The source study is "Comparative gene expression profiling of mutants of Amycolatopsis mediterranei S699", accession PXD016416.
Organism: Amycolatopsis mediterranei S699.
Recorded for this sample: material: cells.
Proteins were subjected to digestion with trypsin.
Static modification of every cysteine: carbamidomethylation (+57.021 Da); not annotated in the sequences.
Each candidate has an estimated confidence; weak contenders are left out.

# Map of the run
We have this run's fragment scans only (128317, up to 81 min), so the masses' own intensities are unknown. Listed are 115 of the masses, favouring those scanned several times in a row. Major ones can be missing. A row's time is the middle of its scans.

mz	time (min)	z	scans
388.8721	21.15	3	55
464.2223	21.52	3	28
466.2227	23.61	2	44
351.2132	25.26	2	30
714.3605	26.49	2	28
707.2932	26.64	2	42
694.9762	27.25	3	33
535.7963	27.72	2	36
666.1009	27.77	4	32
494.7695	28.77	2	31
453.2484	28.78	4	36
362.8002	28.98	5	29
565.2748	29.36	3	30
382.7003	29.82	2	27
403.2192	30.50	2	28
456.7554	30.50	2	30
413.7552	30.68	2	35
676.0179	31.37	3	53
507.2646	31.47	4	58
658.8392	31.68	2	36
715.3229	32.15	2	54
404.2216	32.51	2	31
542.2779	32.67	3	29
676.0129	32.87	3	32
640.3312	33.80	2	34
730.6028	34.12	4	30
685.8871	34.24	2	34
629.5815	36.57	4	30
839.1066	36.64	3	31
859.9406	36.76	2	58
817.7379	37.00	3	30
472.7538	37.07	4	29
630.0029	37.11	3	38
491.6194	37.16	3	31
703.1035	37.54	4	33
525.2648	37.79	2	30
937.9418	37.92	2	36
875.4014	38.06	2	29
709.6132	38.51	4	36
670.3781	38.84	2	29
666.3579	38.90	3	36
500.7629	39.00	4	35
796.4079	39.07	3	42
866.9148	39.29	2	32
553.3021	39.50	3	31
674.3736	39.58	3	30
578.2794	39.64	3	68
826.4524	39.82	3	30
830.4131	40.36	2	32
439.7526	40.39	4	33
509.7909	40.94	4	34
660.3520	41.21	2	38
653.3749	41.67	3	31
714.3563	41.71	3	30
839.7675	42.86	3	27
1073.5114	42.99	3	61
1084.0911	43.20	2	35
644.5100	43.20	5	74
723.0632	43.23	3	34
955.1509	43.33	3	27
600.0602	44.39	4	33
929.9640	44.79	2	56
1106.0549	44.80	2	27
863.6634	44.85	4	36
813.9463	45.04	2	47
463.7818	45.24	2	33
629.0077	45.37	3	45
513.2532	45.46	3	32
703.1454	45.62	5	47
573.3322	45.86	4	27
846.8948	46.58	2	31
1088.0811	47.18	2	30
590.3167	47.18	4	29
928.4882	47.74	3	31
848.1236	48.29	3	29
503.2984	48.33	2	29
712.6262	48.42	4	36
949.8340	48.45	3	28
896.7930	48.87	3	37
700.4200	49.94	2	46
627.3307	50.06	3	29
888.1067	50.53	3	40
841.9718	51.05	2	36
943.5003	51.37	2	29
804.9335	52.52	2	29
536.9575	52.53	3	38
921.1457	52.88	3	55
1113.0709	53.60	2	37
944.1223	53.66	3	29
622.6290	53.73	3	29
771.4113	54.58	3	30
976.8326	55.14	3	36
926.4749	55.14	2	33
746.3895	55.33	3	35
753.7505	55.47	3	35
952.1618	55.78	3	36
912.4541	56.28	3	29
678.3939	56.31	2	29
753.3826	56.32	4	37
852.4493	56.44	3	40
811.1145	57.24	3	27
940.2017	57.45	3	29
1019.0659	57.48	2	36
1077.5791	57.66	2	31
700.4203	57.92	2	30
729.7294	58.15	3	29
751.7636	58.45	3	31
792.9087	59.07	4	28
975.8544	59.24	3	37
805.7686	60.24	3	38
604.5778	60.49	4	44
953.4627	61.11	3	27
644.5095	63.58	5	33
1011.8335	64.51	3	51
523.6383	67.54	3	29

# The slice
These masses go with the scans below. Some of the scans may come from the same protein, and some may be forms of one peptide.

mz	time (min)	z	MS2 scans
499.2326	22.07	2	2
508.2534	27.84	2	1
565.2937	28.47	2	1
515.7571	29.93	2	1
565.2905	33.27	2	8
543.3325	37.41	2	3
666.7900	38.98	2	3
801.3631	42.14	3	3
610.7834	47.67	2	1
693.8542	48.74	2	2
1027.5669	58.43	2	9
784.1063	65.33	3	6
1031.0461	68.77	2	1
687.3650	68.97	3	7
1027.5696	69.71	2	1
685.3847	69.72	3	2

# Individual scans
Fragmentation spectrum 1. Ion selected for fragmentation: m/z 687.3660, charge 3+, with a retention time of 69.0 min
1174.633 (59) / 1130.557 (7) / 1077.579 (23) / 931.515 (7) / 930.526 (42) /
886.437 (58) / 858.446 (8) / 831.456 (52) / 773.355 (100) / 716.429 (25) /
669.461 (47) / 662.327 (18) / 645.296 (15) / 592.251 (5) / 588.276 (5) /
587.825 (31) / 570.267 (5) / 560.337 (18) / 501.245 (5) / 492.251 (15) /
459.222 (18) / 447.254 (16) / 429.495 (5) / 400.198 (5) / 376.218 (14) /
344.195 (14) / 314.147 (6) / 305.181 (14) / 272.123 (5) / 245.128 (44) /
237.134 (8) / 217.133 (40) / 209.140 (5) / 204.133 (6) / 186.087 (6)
Labelled peaks: internal-GQ (186.087) | y2 (204.133) | a2 (209.140) | internal-PF-CO (217.133) | b2 (237.134) | internal-PF (245.128) | internal-VDG (272.123) | y3 (305.181) | b6-H2O++ (314.147) | internal-PFV (344.195) | y4 (376.218) | b3 (400.198) | y5 (447.254) | internal-PFVD (459.222) | b9++ (492.251) | b4 (501.245) | y6 (560.337) | b5-H2O (570.267) | y12++ (587.825) | b5 (588.276) | b6 (645.296) | y8 (716.429) | b7 (773.355) | y9 (831.456) | a8 (858.446) | b8 (886.437) | y10 (930.526) | y11 (1077.579) | b10 (1130.557) | y12 (1174.633)
What it could be:
#1 HVYTSGQLPFVDGVLAATGK [very strong, 99%]

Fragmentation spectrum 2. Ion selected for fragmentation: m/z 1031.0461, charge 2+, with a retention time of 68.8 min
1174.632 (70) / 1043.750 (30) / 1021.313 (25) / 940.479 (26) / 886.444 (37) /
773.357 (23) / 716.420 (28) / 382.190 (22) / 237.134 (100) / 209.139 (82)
Labelled peaks: a2 (209.139) | b2 (237.134) | b3-H2O (382.190) | y8 (716.420) | b7 (773.357) | b8 (886.444) | y12 (1174.632)
What it could be:
#1 HVYTSGQLPFVDGVLAATGK as its M+1 isotope [weak, 60%]
#2 other [weak, 40%]

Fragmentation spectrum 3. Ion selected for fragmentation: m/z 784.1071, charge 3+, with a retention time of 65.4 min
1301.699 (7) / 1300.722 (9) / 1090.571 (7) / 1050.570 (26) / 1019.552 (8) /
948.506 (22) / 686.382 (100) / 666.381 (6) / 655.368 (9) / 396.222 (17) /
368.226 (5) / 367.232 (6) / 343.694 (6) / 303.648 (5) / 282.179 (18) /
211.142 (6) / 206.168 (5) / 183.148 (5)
Labelled peaks: internal-LP-CO (183.148) | internal-LP (211.142) | internal-APL (282.179) | y7++ (343.694) | internal-LPGV (367.232) | internal-PAVQ (396.222) | b6 (655.368) | y7 (686.382) | y9 (948.506) | y10 (1019.552) | b11 (1050.570) | y11 (1090.571) | y13 (1300.722)
What it could be:
#1 ELGIELPGVAAPLAAYVPAVQSGK [strong, 90%]

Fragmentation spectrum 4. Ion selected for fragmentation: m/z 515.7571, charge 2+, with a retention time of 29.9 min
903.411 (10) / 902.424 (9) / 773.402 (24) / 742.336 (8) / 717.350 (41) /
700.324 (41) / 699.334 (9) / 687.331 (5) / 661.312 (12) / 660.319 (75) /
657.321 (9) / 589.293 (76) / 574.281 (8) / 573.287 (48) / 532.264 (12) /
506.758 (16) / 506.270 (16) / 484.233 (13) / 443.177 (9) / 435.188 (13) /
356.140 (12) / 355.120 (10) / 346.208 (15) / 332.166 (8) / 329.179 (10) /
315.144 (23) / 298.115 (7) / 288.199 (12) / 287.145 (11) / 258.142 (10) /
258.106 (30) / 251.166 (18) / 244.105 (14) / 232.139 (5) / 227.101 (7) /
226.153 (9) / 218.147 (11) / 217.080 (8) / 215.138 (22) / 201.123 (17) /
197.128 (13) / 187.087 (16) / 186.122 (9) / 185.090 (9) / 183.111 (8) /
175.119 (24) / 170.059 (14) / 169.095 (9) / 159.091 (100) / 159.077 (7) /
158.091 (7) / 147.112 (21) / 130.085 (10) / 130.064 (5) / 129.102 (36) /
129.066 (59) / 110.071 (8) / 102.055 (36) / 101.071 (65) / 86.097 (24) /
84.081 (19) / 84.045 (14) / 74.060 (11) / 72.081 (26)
Labelled peaks: imm. E-H2O (84.045) | imm. K-NH3 (84.081) | imm. L/I (86.097) | a2 (101.071) | imm. E (102.055) | b2 (129.066) | y1-H2O (129.102) | y1-NH3 (130.085) | y1 (147.112) | y2-NH3 (201.123) | y2 (218.147) | b3 (258.106) | y5++ (287.145) | y3-H2O (329.179) | internal-SPEE (443.177) | y5 (573.287) | y6 (660.319) | y7 (773.402)
What it could be:
#1 GAEISPEEAK [very strong, 99%]

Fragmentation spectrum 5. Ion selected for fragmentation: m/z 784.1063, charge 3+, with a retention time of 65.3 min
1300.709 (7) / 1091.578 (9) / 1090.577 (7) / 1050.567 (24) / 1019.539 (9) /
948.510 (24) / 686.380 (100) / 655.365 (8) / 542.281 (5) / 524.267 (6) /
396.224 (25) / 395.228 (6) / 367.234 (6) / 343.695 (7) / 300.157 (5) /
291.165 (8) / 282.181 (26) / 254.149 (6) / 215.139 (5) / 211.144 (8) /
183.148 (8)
The same precursor as scan 3 and at about the same time. The peaks in common include scan 3's b6, b11, y7, y7++, y9, y10, y11 and y13.
Labelled peaks: internal-LP-CO (183.148) | internal-LP (211.144) | a2 (215.139) | internal-PGV (254.149) | internal-APL (282.181) | y3 (291.165) | b3 (300.157) | y7++ (343.695) | internal-LPGV (367.234) | b4-H2O (395.228) | internal-PAVQ (396.224) | b5-H2O (524.267) | b5 (542.281) | b6 (655.365) | y7 (686.380) | y9 (948.510) | y10 (1019.539) | b11 (1050.567) | y11 (1090.577) | y11 iso1 (1091.578) | y13 (1300.709)
What it could be:
#1 ELGIELPGVAAPLAAYVPAVQSGK [strong, 90%]

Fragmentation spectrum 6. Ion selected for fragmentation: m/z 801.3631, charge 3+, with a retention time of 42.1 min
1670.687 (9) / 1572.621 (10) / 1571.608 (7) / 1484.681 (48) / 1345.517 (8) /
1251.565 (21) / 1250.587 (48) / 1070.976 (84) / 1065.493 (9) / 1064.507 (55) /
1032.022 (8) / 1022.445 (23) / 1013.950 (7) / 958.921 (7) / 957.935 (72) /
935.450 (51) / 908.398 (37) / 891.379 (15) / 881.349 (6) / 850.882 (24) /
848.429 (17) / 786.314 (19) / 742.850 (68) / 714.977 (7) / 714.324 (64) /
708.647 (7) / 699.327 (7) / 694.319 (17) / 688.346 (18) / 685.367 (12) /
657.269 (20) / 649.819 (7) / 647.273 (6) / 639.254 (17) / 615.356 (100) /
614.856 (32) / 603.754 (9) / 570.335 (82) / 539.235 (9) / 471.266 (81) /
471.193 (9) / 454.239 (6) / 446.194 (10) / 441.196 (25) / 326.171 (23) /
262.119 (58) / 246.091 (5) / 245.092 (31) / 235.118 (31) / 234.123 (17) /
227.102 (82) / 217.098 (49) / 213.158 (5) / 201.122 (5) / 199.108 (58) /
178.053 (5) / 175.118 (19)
Labelled peaks: y1 (175.118) | internal-PE-CO (199.108) | internal-PE (227.102) | a2 (234.123) | internal-PH (235.118) | b2-NH3 (245.092) | b2 (262.119) | internal-PEV (326.171) | internal-PEVD (441.196) | y4-NH3 (454.239) | b4-NH3 (471.193) | y4 (471.266) | y5 (570.335) | internal-PEVDSE (657.269) | y6 (685.367) | y11++ (694.319) | y18+++ (714.324) | y12++ (742.850) | y7 (848.429) | y14++ (850.882) | y15++ (908.398) | y8 (935.450) | y16++ (957.935) | y17-NH3++ (1013.950) | y17++ (1022.445) | y9 (1064.507) | y18++ (1070.976) | y10 (1250.587) | y12 (1484.681)
What it could be:
#1 FNPEVDSEPHWESYDVPAQR [very strong, 99%]

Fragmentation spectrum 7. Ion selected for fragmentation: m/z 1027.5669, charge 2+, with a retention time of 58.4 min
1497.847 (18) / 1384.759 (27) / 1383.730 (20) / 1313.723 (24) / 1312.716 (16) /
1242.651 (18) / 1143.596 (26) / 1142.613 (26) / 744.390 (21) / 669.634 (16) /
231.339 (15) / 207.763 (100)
Labelled peaks: y7 (744.390) | y11 (1142.613) | y13 (1312.716) | y13 iso1 (1313.723)
What it could be:
#1 TSALNALAAVDALVGIDNVAR [weak, 60%]
#2 other [weak, 40%]

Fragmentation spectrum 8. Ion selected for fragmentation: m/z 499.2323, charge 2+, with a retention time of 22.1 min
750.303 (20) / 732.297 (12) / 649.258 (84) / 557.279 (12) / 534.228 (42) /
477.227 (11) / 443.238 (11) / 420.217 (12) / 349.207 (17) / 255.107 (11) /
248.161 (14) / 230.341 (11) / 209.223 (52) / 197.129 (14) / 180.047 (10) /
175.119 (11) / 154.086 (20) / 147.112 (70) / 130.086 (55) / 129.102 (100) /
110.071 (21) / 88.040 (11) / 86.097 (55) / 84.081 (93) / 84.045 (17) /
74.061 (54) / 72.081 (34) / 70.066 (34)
Labelled peaks: imm. T (74.061) | imm. K-NH3 (84.081) | a1 (88.040) | y1-H2O (129.102) | y1-NH3 (130.086) | y1 (147.112) | y2 (248.161) | b2-NH3 (255.107) | y3 (349.207) | b4 (534.228) | b5 (649.258) | b6-H2O (732.297) | b6 (750.303)
What it could be:
#1 DRFDDTTK [very strong, 99%]

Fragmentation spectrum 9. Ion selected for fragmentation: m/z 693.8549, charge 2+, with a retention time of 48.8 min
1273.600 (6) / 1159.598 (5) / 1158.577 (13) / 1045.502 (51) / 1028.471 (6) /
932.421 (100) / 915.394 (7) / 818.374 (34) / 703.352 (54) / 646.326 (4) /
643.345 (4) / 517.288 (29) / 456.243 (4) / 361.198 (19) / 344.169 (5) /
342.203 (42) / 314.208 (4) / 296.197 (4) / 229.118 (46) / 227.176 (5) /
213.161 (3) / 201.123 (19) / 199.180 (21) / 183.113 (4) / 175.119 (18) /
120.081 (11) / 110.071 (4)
Labelled peaks: y1 (175.119) | internal-IL-CO (199.180) | a2 (201.123) | internal-IL (227.176) | b2 (229.118) | a3 (314.208) | b3 (342.203) | y2-NH3 (344.169) | y2 (361.198) | internal-DILN (456.243) | y4 (517.288) | y5 (646.326) | y6 (703.352) | y7 (818.374) | y8-NH3 (915.394) | y8 (932.421) | y9-NH3 (1028.471) | y9 (1045.502) | y10 (1158.577) | y11 (1273.600)
What it could be:
#1 LDILNDGEGVWR [very strong, 99%]

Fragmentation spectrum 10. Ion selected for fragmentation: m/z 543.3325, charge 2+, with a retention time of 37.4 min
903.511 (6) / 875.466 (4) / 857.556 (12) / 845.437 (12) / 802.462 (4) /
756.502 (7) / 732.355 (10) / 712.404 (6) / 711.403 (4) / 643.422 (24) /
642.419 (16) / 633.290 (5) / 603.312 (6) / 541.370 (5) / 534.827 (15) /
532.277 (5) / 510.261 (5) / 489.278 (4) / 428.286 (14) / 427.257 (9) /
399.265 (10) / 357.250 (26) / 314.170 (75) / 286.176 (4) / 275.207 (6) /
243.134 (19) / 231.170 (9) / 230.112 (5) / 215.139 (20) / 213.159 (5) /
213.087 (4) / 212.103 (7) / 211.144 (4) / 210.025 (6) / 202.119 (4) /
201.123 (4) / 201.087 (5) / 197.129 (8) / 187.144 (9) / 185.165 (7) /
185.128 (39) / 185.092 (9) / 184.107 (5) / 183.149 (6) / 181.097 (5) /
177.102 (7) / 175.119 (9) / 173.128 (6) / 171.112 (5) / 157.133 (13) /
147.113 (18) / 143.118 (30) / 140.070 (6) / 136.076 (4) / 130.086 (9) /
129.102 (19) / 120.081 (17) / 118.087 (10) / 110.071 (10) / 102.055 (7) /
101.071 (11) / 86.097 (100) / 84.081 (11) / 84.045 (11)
Labelled peaks: imm. Q-NH3 (84.045) | imm. K-NH3 (84.081) | imm. L/I (86.097) | a1 (101.071) | y1-H2O (129.102) | y1-NH3 (130.086) | y1 (147.113) | a2 (202.119) | b2-H2O (212.103) | b2-NH3 (213.087) | b2 (230.112) | internal-TIA (286.176) | y3 (357.250) | y4 (428.286) | y5 (541.370) | y6 (642.419) | b7-H2O (711.403)
What it could be:
#1 QTTITIAPIK [very strong, 99%]

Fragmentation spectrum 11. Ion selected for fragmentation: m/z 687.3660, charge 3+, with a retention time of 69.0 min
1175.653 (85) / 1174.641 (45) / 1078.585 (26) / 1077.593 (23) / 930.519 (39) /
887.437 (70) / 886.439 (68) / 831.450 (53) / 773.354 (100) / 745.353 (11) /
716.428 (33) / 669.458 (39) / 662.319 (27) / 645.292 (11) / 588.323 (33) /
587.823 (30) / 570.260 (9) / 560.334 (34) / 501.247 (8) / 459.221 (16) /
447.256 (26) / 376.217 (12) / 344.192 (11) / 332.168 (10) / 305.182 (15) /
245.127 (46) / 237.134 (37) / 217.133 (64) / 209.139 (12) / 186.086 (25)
The same precursor as scan 1 and at about the same time. Recurring here: that scan's y5, y6, y8, y9, y10, y11, y12 and y12++.
Labelled peaks: internal-GQ (186.086) | a2 (209.139) | internal-PF-CO (217.133) | b2 (237.134) | internal-PF (245.127) | y3 (305.182) | y4 (376.217) | y5 (447.256) | internal-PFVD (459.221) | b4 (501.247) | y6 (560.334) | b5-H2O (570.260) | y12++ (587.823) | y12++ iso1 (588.323) | b6 (645.292) | y8 (716.428) | b7 (773.354) | y9 (831.450) | b8 (886.439) | b8 iso1 (887.437) | y10 (930.519) | y11 (1077.593) | y12 (1174.641)
What it could be:
#1 HVYTSGQLPFVDGVLAATGK [very strong, 99%]

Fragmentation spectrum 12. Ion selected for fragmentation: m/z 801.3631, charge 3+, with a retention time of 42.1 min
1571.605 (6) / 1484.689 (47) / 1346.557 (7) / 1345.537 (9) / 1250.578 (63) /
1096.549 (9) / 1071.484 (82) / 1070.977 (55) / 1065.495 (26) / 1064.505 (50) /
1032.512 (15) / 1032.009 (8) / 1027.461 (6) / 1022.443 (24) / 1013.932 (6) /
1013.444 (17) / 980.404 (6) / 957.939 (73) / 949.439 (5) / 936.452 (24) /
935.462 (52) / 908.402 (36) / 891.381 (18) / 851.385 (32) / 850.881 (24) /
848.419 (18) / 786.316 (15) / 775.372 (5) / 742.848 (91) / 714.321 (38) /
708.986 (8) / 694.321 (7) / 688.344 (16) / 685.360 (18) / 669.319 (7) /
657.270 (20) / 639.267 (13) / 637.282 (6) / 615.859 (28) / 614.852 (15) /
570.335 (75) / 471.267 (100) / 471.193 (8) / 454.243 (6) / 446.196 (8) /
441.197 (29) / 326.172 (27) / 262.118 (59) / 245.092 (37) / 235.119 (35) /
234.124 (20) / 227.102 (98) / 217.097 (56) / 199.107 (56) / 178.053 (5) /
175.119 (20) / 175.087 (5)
Same precursor as scan 6 and at about the same time. The peaks in common include scan 6's y12, y12++, y14++, y15++, y16++, y17++, y18++ and y18+++.
Labelled peaks: y1 (175.119) | internal-PE-CO (199.107) | internal-PE (227.102) | a2 (234.124) | internal-PH (235.119) | b2-NH3 (245.092) | b2 (262.118) | internal-PEV (326.172) | internal-PEVD (441.197) | y4-NH3 (454.243) | b4-NH3 (471.193) | y4 (471.267) | y5 (570.335) | internal-PEVDSE (657.270) | y6 (685.360) | y11++ (694.321) | y18+++ (714.321) | y12++ (742.848) | y7 (848.419) | y14++ (850.881) | y14++ iso1 (851.385) | y15++ (908.402) | y8 (935.462) | y16++ (957.939) | y17-H2O++ (1013.444) | y17-NH3++ (1013.932) | y17++ (1022.443) | y9 (1064.505) | y18++ (1070.977) | y18++ iso1 (1071.484) | y10 (1250.578) | y12 (1484.689)
What it could be:
#1 FNPEVDSEPHWESYDVPAQR [very strong, 99%]

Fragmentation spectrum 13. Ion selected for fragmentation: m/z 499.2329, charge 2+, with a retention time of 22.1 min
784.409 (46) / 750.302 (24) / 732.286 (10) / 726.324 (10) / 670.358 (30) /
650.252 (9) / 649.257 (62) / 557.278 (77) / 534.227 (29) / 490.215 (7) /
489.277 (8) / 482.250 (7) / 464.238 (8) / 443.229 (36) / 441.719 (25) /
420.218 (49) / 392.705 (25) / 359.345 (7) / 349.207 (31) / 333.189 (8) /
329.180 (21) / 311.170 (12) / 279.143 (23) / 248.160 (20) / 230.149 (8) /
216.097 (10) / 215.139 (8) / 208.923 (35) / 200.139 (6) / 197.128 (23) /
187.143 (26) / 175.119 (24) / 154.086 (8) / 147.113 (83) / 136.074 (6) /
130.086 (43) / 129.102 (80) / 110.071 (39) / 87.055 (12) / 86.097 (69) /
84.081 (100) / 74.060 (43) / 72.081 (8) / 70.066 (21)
Same precursor as scan 8 and at about the same time. Recurring here: that scan's b4, b5, b6, y1, y2 and y3.
Labelled peaks: imm. T (74.060) | imm. K-NH3 (84.081) | y1-H2O (129.102) | y1-NH3 (130.086) | y1 (147.113) | y2-H2O (230.149) | y2 (248.160) | y3 (349.207) | y7++ (441.719) | y4 (464.238) | b4 (534.227) | b5 (649.257) | y6 (726.324) | b6-H2O (732.286) | b6 (750.302)
What it could be:
#1 DRFDDTTK [very strong, 99%]
Likely also present: LTNLHSASR, charge 2, m/z 499.77; its peaks: y1 (175.119) | b2 (215.139) | b3 (329.180) | y3 (333.189) | y4 (420.218) | y5 (557.278) | y6 (670.358) | y7 (784.409)

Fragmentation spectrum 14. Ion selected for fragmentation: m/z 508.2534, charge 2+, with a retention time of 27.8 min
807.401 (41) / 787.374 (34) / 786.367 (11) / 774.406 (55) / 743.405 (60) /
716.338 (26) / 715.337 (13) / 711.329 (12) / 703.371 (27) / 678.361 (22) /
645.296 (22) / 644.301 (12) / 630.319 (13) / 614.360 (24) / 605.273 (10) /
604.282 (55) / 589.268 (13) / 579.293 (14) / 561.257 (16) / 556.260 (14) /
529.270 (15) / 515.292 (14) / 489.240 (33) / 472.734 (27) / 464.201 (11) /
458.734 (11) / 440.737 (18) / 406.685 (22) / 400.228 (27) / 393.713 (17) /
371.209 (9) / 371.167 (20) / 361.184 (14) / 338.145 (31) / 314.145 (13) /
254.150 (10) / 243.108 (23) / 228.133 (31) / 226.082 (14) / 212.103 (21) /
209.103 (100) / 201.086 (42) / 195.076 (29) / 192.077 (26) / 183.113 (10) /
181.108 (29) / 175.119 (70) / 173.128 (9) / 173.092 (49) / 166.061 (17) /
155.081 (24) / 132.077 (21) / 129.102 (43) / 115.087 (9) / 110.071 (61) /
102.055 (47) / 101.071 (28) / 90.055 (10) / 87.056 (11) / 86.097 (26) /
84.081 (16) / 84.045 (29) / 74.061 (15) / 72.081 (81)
Labelled peaks: imm. V (72.081) | imm. T (74.061) | imm. E-H2O (84.045) | imm. E (102.055) | imm. H (110.071) | y1 (175.119) | a2 (181.108) | b2 (209.103) | b3 (338.145) | y8-CH4SO++ (440.737) | y8++ (472.734) | y5-CH4SO (515.292) | y5 (579.293) | y6-CH4SO (614.360) | y6 (678.361) | y7-CH4SO (743.405) | y7 (807.401)
What it could be:
#1 AHEVTVM(ox)GR [very strong, 99%]
Likely also present: AGVAADEPAGR, charge 2, m/z 507.25; its peaks: b3 (228.133) | y4 (400.228) | y5 (529.270) | y6 (644.301) | b8 (711.329) | y7 (715.337)

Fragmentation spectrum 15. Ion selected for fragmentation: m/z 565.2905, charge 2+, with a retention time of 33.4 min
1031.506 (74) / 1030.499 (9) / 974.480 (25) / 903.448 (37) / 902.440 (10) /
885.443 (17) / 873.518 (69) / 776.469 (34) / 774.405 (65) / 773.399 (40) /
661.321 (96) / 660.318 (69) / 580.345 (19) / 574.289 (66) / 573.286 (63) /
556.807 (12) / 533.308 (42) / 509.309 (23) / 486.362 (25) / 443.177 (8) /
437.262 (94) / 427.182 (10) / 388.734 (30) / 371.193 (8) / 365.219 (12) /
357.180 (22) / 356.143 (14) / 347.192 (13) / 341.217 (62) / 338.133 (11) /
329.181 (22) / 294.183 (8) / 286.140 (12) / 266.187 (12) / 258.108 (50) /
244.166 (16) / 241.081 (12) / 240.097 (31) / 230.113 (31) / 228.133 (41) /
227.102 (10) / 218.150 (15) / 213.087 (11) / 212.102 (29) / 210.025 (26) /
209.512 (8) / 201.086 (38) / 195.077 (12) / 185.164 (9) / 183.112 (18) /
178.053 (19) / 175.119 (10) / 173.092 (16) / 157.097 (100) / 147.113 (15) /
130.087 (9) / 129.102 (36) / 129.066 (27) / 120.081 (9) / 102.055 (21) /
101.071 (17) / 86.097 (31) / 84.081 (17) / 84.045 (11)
Against scan 4, this peptide measures about 99.07 Da heavier. Shared peaks include that scan's y1, y2, y5, y6 and y7. Shifted by that mass: scan 4's b2 to 228.133 (b3 here), b3 to 357.180 (b4 here).
Labelled peaks: imm. E-H2O (84.045) | imm. K-NH3 (84.081) | imm. L/I (86.097) | imm. E (102.055) | a2 (129.102) | y1-NH3 (130.087) | y1 (147.113) | b2 (157.097) | y2 (218.150) | b3 (228.133) | y3-H2O (329.181) | internal-PEE-H2O (338.133) | y3 (347.192) | internal-PEE (356.143) | b4 (357.180) | internal-GAEI (371.193) | internal-PEEA (427.182) | internal-SPEE (443.177) | y5 (573.286) | y6 (660.318) | y7 (773.399) | y8 (902.440) | y10 (1030.499)
What it could be:
#1 VGAEISPEEAK [very strong, 99%]
Likely also present: QEPPVAPAPPK, charge 2, m/z 565.81; its peaks: y2 (244.166) | b2 (258.108) | y3 (341.217) | y5 (509.309) | y6 (580.345) | y8 (776.469) | y9 (873.518)

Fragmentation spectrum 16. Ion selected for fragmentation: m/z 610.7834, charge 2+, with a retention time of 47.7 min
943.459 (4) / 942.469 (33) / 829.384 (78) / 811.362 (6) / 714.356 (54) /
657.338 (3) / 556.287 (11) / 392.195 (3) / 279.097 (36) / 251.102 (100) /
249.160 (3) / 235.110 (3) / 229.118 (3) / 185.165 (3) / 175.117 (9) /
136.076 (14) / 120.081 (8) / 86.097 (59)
Labelled peaks: imm. L/I (86.097) | imm. F (120.081) | imm. Y (136.076) | y1 (175.117) | internal-ID (229.118) | internal-FS (235.110) | a2 (251.102) | b2 (279.097) | y3-NH3 (392.195) | y4 (556.287) | y5 (657.338) | y6 (714.356) | y7 (829.384) | y8 (942.469)
What it could be:
#1 DYIDGTFSFR [very strong, 99%]

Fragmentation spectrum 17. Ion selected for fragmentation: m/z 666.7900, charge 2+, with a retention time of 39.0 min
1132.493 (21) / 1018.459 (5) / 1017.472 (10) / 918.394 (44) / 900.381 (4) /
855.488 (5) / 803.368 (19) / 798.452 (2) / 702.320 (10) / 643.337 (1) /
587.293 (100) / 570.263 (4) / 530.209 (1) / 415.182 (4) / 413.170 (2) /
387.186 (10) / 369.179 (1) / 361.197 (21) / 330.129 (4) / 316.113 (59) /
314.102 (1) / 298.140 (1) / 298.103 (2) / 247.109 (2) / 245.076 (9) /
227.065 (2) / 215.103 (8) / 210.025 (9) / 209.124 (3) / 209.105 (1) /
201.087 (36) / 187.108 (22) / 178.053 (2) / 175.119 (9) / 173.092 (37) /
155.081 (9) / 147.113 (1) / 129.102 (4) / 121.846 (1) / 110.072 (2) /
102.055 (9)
Labelled peaks: imm. E (102.055) | a2 (173.092) | y1 (175.119) | internal-DV-CO (187.108) | b2 (201.087) | internal-DV (215.103) | internal-ED-H2O (227.065) | internal-ED (245.076) | b3-H2O (298.103) | b3 (316.113) | internal-DVD (330.129) | y2 (361.197) | a4 (387.186) | b4 (415.182) | b5 (530.209) | y4-NH3 (570.263) | y4 (587.293) | y5 (702.320) | y6 (803.368) | y7-H2O (900.381) | y7 (918.394) | y8 (1017.472) | y9 (1132.493)
What it could be:
#1 AEDVDTDPEWR [very strong, 99%]

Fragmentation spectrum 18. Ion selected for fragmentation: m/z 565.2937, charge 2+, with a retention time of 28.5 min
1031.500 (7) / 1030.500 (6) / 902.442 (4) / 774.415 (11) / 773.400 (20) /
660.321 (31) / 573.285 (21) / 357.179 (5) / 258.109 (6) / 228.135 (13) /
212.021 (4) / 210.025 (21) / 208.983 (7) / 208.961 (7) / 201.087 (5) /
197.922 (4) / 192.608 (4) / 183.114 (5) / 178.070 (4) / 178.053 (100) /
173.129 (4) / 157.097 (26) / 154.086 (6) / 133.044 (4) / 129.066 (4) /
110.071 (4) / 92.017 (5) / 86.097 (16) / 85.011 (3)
The same precursor as scan 15, but 5 min earlier. The peaks in common include scan 15's b2, b3, b4, y5, y6, y7, y8 and y10.
Labelled peaks: imm. L/I (86.097) | b2 (157.097) | b3 (228.135) | internal-GAE (258.109) | b4 (357.179) | y5 (573.285) | y6 (660.321) | y7 (773.400) | y8 (902.442) | y10 (1030.500) | y10 iso1 (1031.500)
What it could be:
#1 VGAEISPEEAK [strong, 90%]

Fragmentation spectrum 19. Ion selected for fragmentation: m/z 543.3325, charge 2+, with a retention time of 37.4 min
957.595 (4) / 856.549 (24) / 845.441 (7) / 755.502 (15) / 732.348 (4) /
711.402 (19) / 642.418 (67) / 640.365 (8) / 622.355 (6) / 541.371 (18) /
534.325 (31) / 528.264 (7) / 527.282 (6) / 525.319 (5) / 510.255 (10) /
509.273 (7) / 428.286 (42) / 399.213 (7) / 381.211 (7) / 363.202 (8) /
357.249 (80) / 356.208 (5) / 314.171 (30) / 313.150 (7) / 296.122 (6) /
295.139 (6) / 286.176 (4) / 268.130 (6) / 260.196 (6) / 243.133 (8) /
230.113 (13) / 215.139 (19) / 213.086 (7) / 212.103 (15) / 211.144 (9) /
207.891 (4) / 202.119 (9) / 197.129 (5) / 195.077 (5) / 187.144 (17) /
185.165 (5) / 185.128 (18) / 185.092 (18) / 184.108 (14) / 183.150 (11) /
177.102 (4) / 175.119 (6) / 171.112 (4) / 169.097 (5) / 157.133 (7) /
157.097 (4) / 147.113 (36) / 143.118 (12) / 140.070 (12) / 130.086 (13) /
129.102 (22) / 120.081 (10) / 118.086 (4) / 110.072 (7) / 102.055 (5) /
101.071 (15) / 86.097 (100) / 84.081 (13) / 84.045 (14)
Same precursor as scan 10 and at about the same time. The peaks in common include that scan's b2, y1, y3, y4, y5 and y6.
Labelled peaks: imm. Q-NH3 (84.045) | imm. K-NH3 (84.081) | imm. L/I (86.097) | a1 (101.071) | y1-H2O (129.102) | y1-NH3 (130.086) | y1 (147.113) | internal-IA-CO (157.133) | internal-AP (169.097) | internal-PI-CO (183.150) | internal-IA (185.128) | internal-TI-CO (187.144) | internal-TI-H2O (197.129) | a2 (202.119) | internal-PI (211.144) | b2-H2O (212.103) | b2-NH3 (213.086) | internal-TI (215.139) | b2 (230.113) | y2 (260.196) | internal-TIA (286.176) | b3-H2O (313.150) | y3 (357.249) | y4 (428.286) | b5-H2O (527.282) | b5-NH3 (528.264) | p-H2O++ (534.325) | y5 (541.371) | b6-H2O (640.365) | y6 (642.418) | b7-H2O (711.402) | y7 (755.502) | y8 (856.549) | y9 (957.595)
What it could be:
#1 QTTITIAPIK [very strong, 99%]

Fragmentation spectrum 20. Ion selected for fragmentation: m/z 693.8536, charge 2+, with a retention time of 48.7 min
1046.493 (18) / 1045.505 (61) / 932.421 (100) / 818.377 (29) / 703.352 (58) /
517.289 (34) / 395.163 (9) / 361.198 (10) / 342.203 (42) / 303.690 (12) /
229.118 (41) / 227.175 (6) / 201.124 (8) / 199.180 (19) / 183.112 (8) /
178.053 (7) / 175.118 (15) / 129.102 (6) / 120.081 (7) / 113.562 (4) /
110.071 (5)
Same precursor as scan 9 and at about the same time. Recurring here: that scan's b3, y1, y2, y4, y6, y7, y8 and y9.
Labelled peaks: y1 (175.118) | internal-IL-CO (199.180) | a2 (201.124) | internal-IL (227.175) | b2 (229.118) | b3 (342.203) | y2 (361.198) | y4 (517.289) | y6 (703.352) | y7 (818.377) | y8 (932.421) | y9 (1045.505)
What it could be:
#1 LDILNDGEGVWR [very strong, 99%]

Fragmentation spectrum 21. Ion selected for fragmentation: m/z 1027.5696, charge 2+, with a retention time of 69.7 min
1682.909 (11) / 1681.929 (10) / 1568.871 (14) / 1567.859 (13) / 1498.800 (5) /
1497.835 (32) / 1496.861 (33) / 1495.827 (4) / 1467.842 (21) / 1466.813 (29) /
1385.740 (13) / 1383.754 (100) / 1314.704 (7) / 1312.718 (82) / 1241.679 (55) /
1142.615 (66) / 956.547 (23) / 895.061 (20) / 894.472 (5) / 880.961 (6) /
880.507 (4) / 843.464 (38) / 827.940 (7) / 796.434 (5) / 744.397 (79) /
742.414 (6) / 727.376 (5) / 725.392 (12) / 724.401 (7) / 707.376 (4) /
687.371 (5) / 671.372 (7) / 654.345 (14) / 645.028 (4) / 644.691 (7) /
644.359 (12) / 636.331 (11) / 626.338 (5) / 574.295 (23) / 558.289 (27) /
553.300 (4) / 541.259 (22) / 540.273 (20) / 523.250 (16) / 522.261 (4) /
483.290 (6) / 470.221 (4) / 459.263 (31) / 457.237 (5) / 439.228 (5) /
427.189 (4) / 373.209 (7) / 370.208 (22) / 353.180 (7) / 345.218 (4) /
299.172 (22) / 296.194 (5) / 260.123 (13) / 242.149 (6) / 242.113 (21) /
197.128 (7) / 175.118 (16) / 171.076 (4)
Labelled peaks: b2-H2O (171.076) | y1 (175.118) | b3-H2O (242.113) | internal-AAV (242.149) | b3 (260.123) | internal-ALN (299.172) | y3 (345.218) | internal-ALNA (370.208) | b4 (373.209) | y4 (459.263) | b5-NH3 (470.221) | b6-H2O (540.273) | b6-NH3 (541.259) | b6 (558.289) | y5 (574.295) | b7-NH3 (654.345) | b7 (671.372) | y6 (687.371) | b8-H2O (724.401) | b8-NH3 (725.392) | y7-NH3 (727.376) | b8 (742.414) | y7 (744.397) | b9-NH3 (796.434) | y8 (843.464) | y9 (956.547) | y11 (1142.615) | y12 (1241.679) | y13 (1312.718) | y14 (1383.754) | y15 (1496.861) | y16 (1567.859) | y16 iso1 (1568.871) | y17 (1681.929)
What it could be:
#1 TSALNALAAVDALVGIDNVAR [very strong, 99%]

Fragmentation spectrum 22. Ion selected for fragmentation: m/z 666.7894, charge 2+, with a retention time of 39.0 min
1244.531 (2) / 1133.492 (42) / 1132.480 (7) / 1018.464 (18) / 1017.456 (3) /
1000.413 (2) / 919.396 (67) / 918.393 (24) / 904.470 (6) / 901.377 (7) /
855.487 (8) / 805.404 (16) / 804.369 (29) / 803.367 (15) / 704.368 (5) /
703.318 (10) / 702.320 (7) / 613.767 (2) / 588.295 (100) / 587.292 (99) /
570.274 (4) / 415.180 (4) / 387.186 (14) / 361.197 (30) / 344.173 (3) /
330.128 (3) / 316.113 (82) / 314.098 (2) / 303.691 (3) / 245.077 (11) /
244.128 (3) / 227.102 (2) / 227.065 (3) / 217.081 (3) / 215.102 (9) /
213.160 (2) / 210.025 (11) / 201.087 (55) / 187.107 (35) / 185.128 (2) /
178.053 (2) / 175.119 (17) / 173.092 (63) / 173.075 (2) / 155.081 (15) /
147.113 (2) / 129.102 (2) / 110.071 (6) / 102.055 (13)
The same precursor as scan 17 and at about the same time. Recurring here: scan 17's y1, y2, y4, y5, y6, y7, y8 and y9.
Labelled peaks: imm. E (102.055) | a2 (173.092) | y1 (175.119) | internal-DV-CO (187.107) | b2 (201.087) | internal-DV (215.102) | internal-DT (217.081) | internal-ED-H2O (227.065) | internal-PE (227.102) | internal-ED (245.077) | b3 (316.113) | internal-DVD (330.128) | y2-NH3 (344.173) | y2 (361.197) | a4 (387.186) | b4 (415.180) | y4-NH3 (570.274) | y4 (587.292) | y5 (702.320) | y6 (803.367) | y7-NH3 (901.377) | y7 (918.393) | y8 (1017.456) | y9 (1132.480)
What it could be:
#1 AEDVDTDPEWR [very strong, 99%]

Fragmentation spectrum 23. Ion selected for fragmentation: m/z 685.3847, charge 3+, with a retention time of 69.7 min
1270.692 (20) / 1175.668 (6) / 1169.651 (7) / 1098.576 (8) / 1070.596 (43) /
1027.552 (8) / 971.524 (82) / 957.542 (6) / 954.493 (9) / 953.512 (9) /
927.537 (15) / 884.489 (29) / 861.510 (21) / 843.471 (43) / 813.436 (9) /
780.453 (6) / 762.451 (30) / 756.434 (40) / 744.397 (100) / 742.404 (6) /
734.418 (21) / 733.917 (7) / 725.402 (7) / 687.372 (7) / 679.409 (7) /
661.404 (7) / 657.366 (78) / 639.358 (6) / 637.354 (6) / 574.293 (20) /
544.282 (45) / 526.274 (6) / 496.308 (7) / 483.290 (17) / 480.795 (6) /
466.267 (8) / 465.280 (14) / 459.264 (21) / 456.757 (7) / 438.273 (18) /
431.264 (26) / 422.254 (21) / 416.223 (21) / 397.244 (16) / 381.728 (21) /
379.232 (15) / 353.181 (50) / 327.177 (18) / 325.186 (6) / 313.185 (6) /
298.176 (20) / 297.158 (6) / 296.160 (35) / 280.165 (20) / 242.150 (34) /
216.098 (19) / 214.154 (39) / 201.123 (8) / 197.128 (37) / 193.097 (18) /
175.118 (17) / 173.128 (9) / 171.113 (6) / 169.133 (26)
The same neutral mass as scan 21, in a different charge state and at about the same time. The peaks in common include that scan's b8, y1, y4, y5, y6, y7 and y8.
Labelled peaks: y1 (175.118) | y4 (459.264) | y5 (574.293) | y6 (687.372) | b8 (742.404) | y7 (744.397) | b9 (813.436) | y8 (843.471) | b11 (1027.552) | b12 (1098.576)
What it could be:
#1 TSALNALAAVDALVGIDNVAR [strong, 90%]

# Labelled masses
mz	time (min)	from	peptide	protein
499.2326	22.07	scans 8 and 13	DRFDDTTK	succinate dehydrogenase (A0A9R0U690)
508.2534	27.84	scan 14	AHEVTVM(ox)GR	Glutaredoxin 2 (A0A9R0NQX0)
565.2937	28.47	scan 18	VGAEISPEEAK	Endoribonuclease L-PSP (A0A9R0UDW2)
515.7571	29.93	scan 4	GAEISPEEAK	Endoribonuclease L-PSP (A0A9R0UDW2)
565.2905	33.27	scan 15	VGAEISPEEAK	Endoribonuclease L-PSP (A0A9R0UDW2)
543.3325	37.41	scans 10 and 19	QTTITIAPIK	succinate dehydrogenase (A0A9R0U690)
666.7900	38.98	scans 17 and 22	AEDVDTDPEWR	Glutaredoxin 2 (A0A9R0NQX0)
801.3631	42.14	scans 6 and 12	FNPEVDSEPHWESYDVPAQR	succinate dehydrogenase (A0A9R0U690)
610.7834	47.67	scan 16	DYIDGTFSFR	succinate dehydrogenase (A0A9R0U690)
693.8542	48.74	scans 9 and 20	LDILNDGEGVWR	succinate dehydrogenase (A0A9R0U690)
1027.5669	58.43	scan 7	TSALNALAAVDALVGIDNVAR (uncertain)	Endoribonuclease L-PSP (A0A9R0UDW2), if the peptide is right
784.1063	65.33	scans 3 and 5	ELGIELPGVAAPLAAYVPAVQSGK	Endoribonuclease L-PSP (A0A9R0UDW2)
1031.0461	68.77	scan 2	HVYTSGQLPFVDGVLAATGK as its M+1 isotope (uncertain)	Endoribonuclease L-PSP (A0A9R0UDW2), if the peptide is right
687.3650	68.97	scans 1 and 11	HVYTSGQLPFVDGVLAATGK	Endoribonuclease L-PSP (A0A9R0UDW2)
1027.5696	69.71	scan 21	TSALNALAAVDALVGIDNVAR	Endoribonuclease L-PSP (A0A9R0UDW2)
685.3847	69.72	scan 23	TSALNALAAVDALVGIDNVAR	Endoribonuclease L-PSP (A0A9R0UDW2)

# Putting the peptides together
- Scans 1, 3, 4, 5, 11, 15, 18, 21 and 23: 5 peptides of Endoribonuclease L-PSP (RAM_45395, A0A9R0UDW2). These scans cover residues 9-63 and 68-88 of its 151 residues. Scans 2 and 7 may belong here too.
- Scans 6, 8, 9, 10, 12, 13, 16, 19 and 20: 5 peptides of succinate dehydrogenase (RAM_04335, A0A9R0U690). These scans cover residues 28-47, 60-69, 106-115, 160-167 and 212-223 of its 256 residues.
- Scans 14, 17 and 22: 2 peptides of Glutaredoxin 2 (RAM_02450, A0A9R0NQX0). These scans cover residues 2-10 and 36-46 of its 78 residues.